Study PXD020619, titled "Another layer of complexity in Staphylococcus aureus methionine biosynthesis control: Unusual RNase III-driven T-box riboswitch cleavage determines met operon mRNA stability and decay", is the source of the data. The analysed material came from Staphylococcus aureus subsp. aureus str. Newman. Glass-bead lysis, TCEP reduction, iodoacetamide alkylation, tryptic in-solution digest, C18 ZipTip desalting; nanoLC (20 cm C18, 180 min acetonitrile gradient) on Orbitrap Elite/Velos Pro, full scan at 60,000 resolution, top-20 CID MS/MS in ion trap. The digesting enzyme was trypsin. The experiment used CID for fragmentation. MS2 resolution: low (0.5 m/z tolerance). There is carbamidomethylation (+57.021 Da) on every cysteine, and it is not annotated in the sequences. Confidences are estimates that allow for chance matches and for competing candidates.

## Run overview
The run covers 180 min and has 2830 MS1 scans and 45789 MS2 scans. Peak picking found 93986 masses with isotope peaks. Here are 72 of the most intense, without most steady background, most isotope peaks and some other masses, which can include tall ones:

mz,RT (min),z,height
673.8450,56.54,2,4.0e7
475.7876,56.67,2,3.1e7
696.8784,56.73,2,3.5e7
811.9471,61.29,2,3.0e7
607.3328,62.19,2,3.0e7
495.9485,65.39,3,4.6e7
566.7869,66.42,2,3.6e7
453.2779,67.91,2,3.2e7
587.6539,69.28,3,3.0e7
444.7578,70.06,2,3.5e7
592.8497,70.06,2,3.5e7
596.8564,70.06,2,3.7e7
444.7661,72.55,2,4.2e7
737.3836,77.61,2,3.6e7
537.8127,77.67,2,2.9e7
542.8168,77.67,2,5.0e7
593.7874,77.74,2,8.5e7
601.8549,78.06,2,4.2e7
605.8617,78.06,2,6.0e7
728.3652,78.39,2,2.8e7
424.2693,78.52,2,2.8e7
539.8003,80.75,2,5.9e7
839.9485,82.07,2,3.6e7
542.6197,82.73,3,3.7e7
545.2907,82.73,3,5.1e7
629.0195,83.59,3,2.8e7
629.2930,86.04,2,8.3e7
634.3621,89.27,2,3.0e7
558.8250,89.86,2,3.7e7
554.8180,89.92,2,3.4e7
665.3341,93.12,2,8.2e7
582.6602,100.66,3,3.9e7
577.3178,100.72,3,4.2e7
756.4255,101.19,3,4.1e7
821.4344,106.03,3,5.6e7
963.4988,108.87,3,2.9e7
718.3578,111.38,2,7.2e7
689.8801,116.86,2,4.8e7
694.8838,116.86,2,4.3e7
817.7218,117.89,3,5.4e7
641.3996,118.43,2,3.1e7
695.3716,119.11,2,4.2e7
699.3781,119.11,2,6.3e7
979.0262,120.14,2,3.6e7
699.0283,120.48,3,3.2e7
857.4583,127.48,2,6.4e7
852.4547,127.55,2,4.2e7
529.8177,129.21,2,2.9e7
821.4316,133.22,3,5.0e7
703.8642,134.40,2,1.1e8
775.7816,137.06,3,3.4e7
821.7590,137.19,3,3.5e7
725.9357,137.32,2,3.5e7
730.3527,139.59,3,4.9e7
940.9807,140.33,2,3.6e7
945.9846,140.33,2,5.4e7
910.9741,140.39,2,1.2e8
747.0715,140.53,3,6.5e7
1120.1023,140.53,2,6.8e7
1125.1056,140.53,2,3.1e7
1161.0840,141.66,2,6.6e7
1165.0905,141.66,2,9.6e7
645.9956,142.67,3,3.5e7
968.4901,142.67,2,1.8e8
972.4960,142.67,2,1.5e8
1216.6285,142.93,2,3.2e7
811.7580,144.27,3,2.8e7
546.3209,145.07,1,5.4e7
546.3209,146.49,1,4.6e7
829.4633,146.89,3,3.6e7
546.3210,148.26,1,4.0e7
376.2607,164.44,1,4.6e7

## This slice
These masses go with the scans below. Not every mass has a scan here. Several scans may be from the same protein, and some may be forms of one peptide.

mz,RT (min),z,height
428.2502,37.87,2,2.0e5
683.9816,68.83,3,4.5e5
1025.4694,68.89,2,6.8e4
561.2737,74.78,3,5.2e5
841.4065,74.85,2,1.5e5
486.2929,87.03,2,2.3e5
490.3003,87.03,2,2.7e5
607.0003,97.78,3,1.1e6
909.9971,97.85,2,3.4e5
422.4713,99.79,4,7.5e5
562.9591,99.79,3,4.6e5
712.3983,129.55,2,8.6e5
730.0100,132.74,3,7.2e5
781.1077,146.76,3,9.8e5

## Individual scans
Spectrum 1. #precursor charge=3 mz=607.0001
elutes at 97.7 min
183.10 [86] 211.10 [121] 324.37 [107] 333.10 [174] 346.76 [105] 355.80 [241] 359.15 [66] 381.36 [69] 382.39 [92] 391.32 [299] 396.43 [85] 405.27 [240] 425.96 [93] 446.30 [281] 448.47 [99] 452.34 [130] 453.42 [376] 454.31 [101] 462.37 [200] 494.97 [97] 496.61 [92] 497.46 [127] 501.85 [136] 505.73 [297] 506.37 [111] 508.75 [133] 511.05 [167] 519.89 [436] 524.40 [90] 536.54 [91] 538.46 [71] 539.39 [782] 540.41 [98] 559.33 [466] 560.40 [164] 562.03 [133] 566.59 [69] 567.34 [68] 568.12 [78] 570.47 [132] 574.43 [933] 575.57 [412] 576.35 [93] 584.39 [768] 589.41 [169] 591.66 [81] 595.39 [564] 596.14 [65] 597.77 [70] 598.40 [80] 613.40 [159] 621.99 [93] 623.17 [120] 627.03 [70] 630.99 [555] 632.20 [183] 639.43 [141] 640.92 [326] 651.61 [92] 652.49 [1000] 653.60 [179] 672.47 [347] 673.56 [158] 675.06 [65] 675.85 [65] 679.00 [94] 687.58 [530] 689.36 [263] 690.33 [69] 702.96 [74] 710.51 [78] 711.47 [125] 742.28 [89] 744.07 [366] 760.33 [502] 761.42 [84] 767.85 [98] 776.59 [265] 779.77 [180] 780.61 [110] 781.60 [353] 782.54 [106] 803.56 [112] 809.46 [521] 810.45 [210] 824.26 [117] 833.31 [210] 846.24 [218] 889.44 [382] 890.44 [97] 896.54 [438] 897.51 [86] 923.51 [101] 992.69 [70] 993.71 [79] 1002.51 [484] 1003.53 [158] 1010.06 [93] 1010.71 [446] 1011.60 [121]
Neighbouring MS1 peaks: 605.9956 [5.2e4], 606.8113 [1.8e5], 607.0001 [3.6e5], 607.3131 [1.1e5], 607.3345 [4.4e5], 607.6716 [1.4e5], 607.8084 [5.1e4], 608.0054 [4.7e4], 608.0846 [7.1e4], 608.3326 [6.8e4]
Leading candidate: FIHQSPVNDELSALIK[Label:13C(6)15N(2)] [99%]
Peaks accounted for: 652.49 is y6, 539.39 is y5, 584.39 is b10++, 809.46 is b7, 1010.71 is y9, 896.54 is y8, 519.89 is b9++, 453.42 is b8-H2O++, 781.60 is y7, 640.92 is b11++, 391.32 is y7++, 505.73 is y9++, 776.59 is b14++, 355.80 is b6++, 405.27 is b7++, 810.45 is b7 isotope, 462.37 is b8++, 653.60 is y6 isotope, 613.40 is b5, 452.34 is y4, 1011.60 is y9 isotope, 782.54 is y7 isotope, 923.51 is b8, 540.41 is y5 isotope, 897.51 is y8 isotope, 710.51 is b6, 381.36 is y3

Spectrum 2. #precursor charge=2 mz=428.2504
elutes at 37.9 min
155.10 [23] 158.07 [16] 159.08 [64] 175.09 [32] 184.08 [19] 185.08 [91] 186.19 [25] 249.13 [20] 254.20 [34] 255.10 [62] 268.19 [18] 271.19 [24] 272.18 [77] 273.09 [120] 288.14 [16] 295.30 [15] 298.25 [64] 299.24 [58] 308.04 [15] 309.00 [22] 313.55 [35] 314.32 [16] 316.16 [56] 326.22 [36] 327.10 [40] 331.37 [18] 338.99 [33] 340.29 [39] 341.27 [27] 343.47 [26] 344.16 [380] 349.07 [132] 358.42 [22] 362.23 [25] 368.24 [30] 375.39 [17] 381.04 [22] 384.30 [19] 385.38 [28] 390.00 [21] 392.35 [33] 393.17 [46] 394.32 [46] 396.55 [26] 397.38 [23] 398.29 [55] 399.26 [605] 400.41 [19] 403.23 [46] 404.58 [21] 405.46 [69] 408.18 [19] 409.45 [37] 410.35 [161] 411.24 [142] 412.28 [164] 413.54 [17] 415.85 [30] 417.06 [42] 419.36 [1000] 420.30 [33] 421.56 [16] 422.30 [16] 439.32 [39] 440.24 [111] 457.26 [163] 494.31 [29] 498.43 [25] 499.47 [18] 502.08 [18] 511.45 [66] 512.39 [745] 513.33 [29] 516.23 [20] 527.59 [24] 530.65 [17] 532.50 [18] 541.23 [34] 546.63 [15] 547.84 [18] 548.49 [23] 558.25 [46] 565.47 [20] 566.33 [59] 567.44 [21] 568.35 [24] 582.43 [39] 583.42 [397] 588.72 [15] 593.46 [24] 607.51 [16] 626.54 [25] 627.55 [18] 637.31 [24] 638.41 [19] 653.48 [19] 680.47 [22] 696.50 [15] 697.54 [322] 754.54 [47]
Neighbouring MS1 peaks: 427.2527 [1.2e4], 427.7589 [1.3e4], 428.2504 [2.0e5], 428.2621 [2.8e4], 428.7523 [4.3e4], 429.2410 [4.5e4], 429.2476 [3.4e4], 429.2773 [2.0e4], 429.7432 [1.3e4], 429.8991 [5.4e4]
Leading candidate: TGNAITLR[Label:13C(6)15N(4)] [99%]
Peaks accounted for: 419.36 is precursor-H2O++, 512.39 is y4, 399.26 is y3, 583.42 is y5, 344.16 is b4, 697.54 is y6, 457.26 is b5, 349.07 is y6++, 273.09 is b3, 440.24 is b5-NH3, 185.08 is y1, 159.08 is b2, 298.25 is y2, 255.10 is b3-H2O, 566.33 is y5-NH3, 754.54 is y7, 558.25 is b6, 439.32 is b5-H2O, 326.22 is b4-H2O, 494.31 is y4-H2O, 513.33 is y4 isotope, 680.47 is y6-NH3, 567.44 is y5-NH3 isotope, 400.41 is y3 isotope

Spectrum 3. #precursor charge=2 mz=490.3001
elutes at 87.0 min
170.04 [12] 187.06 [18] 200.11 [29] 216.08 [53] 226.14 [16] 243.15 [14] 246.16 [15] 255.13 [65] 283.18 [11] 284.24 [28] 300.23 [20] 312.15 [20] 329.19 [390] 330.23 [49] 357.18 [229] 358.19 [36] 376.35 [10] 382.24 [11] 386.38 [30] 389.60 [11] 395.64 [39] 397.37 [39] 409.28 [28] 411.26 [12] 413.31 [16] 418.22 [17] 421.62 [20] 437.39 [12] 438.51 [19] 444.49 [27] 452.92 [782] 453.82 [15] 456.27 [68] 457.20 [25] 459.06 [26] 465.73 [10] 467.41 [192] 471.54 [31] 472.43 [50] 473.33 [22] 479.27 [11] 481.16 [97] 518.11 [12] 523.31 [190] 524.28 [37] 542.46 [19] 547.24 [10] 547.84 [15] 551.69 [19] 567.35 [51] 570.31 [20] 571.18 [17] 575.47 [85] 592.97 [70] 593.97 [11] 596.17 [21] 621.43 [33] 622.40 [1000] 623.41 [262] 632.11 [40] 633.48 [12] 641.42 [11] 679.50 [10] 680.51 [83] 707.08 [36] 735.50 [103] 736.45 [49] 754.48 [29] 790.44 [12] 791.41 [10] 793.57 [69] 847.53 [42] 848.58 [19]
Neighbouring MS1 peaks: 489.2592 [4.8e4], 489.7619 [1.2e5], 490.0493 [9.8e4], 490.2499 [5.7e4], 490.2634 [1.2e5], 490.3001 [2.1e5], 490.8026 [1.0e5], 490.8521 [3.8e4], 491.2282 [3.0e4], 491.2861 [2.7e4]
Leading candidate: GEILEVLAK[Label:13C(6)15N(2)] [99%]
Peaks accounted for: 452.92 is y8-H2O++, 481.16 is precursor-H2O++, 680.51 is y6, 793.57 is y7, 567.35 is y5, 397.37 is y7++, 754.48 is b7, 284.24 is y5++

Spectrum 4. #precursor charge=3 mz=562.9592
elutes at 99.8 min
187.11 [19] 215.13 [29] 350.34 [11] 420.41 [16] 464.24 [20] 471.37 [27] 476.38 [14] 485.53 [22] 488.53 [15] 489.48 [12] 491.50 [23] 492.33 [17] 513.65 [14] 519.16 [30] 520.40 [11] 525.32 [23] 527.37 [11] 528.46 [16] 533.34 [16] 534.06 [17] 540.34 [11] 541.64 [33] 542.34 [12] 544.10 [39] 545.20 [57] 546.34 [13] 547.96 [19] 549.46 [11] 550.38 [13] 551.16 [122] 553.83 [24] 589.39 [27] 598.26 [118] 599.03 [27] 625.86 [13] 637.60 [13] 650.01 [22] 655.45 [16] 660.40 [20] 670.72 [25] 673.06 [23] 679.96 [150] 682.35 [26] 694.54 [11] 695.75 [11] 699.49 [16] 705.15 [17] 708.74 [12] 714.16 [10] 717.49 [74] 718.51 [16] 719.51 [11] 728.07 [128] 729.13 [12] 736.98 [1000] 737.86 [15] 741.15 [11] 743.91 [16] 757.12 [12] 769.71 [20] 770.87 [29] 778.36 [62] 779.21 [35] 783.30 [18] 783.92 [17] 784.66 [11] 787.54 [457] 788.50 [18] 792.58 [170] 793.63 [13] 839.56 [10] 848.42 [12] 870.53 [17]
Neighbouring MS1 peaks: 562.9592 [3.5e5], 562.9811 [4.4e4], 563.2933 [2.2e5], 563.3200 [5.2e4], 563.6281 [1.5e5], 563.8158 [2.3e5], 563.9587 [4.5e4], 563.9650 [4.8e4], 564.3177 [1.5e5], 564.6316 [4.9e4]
Leading candidate: ITNYIQDLASHFHK [99%]
Peaks accounted for: 736.98 is y12++, 787.54 is y13++, 679.96 is y11++, 728.07 is y12-H2O++, 551.16 is y4-NH3 or b10-H2O++, 598.26 is y10++, 215.13 is b2, 770.87 is b13++, 589.39 is y10-H2O++, 464.24 is a4

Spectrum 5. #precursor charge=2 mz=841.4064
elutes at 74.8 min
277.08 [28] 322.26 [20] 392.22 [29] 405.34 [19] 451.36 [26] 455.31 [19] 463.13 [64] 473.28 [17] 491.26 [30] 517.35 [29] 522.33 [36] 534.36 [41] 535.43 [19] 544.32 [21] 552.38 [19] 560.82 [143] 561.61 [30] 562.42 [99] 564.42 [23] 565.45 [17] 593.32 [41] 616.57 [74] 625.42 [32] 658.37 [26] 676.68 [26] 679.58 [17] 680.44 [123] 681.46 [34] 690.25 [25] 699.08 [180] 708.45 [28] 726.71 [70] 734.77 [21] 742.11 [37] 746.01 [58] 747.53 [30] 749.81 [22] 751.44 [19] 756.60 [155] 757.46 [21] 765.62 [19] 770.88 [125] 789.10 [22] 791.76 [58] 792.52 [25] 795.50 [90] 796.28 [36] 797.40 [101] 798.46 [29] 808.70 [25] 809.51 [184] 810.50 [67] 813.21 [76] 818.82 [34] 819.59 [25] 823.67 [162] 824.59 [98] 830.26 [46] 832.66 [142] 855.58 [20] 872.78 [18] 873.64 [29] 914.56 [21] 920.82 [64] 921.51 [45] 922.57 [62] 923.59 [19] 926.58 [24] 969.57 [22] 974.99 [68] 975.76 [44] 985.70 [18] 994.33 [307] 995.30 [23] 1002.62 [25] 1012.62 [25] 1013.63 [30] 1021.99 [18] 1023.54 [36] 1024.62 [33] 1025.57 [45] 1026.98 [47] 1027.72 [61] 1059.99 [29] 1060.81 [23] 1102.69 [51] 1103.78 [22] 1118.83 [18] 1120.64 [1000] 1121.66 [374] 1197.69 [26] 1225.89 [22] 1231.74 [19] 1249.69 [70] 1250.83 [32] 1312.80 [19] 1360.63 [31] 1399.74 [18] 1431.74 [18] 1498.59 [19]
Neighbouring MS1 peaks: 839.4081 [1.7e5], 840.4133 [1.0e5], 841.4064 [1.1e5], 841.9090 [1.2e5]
Leading candidate: VADFEPTIESAAEHR[Label:13C(6)15N(4)] [99%]
Peaks accounted for: 1120.64 is y10, 1121.66 is y10 isotope, 809.51 is y7, 699.08 is y12++, 756.60 is y13++, 560.82 is y10++, 832.66 is precursor-H2O++, 680.44 is y6, 562.42 is b5, 1249.69 is y11, 810.50 is y7 isotope, 922.57 is y8, 1102.69 is y10-H2O, 534.36 is a5, 593.32 is y5, 1023.54 is y9, 522.33 is y4, 681.46 is y6 isotope, 1250.83 is y11 isotope, 625.42 is y11++, 1360.63 is b13, 873.64 is b8, 451.36 is y3, 1002.62 is b9, 1103.78 is y10-H2O isotope, 544.32 is b5-H2O, 855.58 is b8-H2O, 322.26 is y2, 923.59 is y8 isotope

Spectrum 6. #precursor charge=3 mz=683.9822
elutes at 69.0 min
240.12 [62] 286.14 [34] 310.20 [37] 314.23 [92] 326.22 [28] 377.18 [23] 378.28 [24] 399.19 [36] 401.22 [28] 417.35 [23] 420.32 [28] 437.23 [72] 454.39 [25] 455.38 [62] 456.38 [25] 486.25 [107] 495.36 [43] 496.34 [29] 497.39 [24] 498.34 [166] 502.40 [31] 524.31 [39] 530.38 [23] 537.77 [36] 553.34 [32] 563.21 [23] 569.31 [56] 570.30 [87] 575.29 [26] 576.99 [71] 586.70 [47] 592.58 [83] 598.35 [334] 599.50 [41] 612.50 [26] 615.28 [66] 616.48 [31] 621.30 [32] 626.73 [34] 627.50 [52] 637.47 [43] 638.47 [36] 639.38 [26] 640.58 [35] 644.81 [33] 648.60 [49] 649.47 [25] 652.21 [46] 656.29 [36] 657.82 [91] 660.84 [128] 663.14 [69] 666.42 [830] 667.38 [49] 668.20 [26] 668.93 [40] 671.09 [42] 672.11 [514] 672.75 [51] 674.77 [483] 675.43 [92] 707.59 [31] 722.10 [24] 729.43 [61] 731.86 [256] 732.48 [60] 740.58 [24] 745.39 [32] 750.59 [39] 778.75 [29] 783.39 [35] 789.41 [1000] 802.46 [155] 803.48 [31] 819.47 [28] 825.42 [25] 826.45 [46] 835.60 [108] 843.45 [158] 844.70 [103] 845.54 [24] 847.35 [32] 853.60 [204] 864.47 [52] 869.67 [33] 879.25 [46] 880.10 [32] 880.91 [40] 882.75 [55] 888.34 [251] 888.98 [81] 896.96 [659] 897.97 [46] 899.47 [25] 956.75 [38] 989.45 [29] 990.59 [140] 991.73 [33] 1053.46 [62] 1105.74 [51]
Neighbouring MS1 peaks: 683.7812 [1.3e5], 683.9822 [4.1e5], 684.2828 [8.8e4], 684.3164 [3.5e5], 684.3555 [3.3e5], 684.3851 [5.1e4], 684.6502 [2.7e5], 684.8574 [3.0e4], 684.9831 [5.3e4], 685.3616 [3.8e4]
Leading candidate: EQSQDNPVYYAQYAHAR[Label:13C(6)15N(4)] [99%]
Peaks accounted for: 789.41 is y13++, 896.96 is y15++, 674.77 is y11++, 598.35 is y15+++, 731.86 is y12++, 853.60 is y14++, 314.23 is y5++, 570.30 is b5-H2O, 888.98 is b15-H2O++, 826.45 is y7, 989.45 is y8

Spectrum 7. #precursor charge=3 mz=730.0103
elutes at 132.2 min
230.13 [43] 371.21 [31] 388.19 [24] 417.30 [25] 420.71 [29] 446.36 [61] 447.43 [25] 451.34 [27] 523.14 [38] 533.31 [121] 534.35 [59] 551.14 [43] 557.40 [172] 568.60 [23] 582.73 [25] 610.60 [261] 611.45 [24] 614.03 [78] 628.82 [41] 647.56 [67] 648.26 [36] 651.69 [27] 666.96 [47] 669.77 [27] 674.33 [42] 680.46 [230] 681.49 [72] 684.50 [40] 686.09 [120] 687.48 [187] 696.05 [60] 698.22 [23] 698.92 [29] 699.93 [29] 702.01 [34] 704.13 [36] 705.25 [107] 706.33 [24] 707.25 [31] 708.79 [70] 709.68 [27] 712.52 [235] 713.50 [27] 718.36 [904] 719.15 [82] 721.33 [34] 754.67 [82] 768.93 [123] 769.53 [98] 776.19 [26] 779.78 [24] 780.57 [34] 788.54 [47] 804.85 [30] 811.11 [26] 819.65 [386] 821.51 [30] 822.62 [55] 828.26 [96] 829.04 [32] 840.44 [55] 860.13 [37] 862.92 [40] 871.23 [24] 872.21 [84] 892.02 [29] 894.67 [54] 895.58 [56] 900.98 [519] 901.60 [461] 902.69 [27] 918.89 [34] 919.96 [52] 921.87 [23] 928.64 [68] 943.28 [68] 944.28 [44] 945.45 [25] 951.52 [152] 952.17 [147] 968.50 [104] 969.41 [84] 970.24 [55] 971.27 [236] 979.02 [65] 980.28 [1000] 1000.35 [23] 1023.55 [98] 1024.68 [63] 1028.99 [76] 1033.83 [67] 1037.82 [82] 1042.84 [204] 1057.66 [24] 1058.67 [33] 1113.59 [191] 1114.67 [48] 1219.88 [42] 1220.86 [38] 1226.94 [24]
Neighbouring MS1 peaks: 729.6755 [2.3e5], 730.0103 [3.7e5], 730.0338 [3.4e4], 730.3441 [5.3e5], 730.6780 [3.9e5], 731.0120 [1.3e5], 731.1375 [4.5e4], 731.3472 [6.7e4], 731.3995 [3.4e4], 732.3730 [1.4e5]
Leading candidate: NDGTYTYFLPDIAYHFDK[Label:13C(6)15N(2)] [99%]
Peaks accounted for: 980.28 is y16++, 900.98 is y14++, 901.60 is y7, 819.65 is y13++, 971.27 is y16-H2O++, 1113.59 is y9, 687.48 is y11++, 557.40 is y9++, 768.93 is y12++, 533.31 is b5-H2O, 1037.82 is y17++, 1114.67 is y9 isotope, 788.54 is y6, 551.14 is b5, 230.13 is b2, 902.69 is y7 isotope, 417.30 is y3, 388.19 is b4

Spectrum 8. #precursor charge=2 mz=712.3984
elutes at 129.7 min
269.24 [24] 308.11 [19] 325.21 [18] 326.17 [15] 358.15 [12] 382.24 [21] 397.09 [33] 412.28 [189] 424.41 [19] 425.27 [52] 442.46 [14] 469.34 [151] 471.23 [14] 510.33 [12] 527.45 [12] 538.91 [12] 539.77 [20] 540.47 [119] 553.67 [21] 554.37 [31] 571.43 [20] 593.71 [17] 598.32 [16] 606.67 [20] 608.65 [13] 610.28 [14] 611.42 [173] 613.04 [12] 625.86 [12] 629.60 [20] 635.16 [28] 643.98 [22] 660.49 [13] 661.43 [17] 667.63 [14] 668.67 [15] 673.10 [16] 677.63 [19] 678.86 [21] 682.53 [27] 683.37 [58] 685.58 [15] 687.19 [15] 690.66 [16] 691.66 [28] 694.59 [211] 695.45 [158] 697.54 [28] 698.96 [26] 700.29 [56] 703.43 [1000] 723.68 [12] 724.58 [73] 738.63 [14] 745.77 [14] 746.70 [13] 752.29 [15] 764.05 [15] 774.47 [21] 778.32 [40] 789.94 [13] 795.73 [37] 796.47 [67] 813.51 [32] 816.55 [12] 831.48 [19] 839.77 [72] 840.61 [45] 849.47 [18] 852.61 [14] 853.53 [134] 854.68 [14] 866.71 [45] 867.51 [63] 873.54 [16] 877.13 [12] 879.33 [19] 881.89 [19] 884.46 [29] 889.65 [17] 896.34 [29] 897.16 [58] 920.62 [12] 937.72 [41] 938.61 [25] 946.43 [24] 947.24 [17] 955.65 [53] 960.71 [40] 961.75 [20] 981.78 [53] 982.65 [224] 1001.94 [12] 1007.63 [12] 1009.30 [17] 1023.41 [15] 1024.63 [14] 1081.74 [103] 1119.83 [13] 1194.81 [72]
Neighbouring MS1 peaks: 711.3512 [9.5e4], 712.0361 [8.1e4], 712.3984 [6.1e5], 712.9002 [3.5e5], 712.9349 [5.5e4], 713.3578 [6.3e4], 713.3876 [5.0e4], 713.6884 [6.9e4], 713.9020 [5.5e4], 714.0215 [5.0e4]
Leading candidate: QTLVEEIAASINK[Label:13C(6)15N(2)] [99%]
Peaks accounted for: 703.43 is precursor-H2O++, 982.65 is y9, 611.42 is y6, 469.34 is y4, 853.53 is y8, 540.47 is y5, 1081.74 is y10, 724.58 is y7, 1194.81 is y11, 796.47 is b7-NH3, 867.51 is b8-NH3, 683.37 is b6-NH3, 955.65 is b9, 425.27 is b4-NH3, 866.71 is b8-H2O, 937.72 is b9-H2O, 813.51 is b7, 554.37 is b5-NH3, 884.46 is b8, 682.53 is b6-H2O, 269.24 is y2, 382.24 is y3, 854.68 is y8 isotope

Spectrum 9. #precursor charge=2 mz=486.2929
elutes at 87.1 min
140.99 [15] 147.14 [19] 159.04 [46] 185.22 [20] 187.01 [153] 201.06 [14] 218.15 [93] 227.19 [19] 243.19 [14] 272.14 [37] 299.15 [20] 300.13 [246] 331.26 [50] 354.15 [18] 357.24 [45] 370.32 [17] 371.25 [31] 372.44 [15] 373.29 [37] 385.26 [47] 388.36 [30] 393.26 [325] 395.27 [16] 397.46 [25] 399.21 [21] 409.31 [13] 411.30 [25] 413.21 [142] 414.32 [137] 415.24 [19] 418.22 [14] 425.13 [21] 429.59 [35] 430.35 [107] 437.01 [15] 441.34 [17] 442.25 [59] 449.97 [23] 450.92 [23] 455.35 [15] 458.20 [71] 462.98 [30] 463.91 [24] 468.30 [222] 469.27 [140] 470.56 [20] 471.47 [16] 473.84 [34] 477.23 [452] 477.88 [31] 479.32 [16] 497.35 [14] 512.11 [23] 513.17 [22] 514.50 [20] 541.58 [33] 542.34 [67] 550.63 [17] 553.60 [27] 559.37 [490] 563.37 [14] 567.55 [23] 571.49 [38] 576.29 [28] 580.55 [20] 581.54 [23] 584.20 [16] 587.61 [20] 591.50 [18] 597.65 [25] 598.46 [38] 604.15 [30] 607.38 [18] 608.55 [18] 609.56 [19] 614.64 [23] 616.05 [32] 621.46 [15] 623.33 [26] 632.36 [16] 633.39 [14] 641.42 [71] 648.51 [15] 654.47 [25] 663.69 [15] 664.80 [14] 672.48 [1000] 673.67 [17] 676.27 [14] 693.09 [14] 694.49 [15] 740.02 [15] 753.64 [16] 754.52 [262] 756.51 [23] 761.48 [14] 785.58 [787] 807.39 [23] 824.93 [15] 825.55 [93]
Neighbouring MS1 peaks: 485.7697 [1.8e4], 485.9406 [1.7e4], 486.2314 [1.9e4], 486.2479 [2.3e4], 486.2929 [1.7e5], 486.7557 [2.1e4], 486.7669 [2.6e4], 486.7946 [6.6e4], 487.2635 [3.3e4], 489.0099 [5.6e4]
Compared with scan 3, the neutral mass is about 8.01 Da lighter. Shared peaks include scan 3's b7. Moved by the same mass, divided by the ion's charge: that scan's y5 to 559.37, y6 to 672.48, y7 to 785.58, y7++ to 393.26.
Leading candidate: GEILEVLAK [99%]
Peaks accounted for: 672.48 is y6, 785.58 is y7, 559.37 is y5, 477.23 is precursor-H2O++, 393.26 is y7++, 754.52 is b7, 300.13 is b3, 187.01 is b2, 413.21 is b4, 430.35 is y4, 218.15 is y2, 825.55 is b8, 641.42 is b6, 331.26 is y3, 159.04 is a2, 272.14 is a3, 623.33 is b6-H2O, 654.47 is y6-H2O, 673.67 is y6 isotope

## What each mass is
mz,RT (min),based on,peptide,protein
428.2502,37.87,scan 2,TGNAITLR[Label:13C(6)15N(4)],argS
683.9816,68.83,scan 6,EQSQDNPVYYAQYAHAR[Label:13C(6)15N(4)],argS
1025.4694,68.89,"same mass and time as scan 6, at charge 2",EQSQDNPVYYAQYAHAR[Label:13C(6)15N(4)],argS
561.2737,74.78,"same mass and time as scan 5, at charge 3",VADFEPTIESAAEHR[Label:13C(6)15N(4)],argS
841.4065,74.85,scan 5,VADFEPTIESAAEHR[Label:13C(6)15N(4)],argS
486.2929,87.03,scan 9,GEILEVLAK,argS
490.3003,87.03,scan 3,GEILEVLAK[Label:13C(6)15N(2)],argS
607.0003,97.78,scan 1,FIHQSPVNDELSALIK[Label:13C(6)15N(2)],Alkylhydroperoxidase AhpD family protein (A0A0H3KIR5)
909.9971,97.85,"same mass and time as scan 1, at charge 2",FIHQSPVNDELSALIK[Label:13C(6)15N(2)],Alkylhydroperoxidase AhpD family protein (A0A0H3KIR5)
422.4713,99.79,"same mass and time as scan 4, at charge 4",ITNYIQDLASHFHK,argS
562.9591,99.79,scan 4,ITNYIQDLASHFHK,argS
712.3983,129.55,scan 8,QTLVEEIAASINK[Label:13C(6)15N(2)],argS
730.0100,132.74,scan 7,NDGTYTYFLPDIAYHFDK[Label:13C(6)15N(2)],argS
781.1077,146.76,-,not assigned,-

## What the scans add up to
- Scans 2, 3, 4, 5, 6, 7, 8 and 9: 7 peptides of Arginine--tRNA ligase (argS, A6QER9). These scans cover residues 9-21, 268-276, 308-325, 385-392, 425-441, 477-491 and 496-509 of its 553 residues.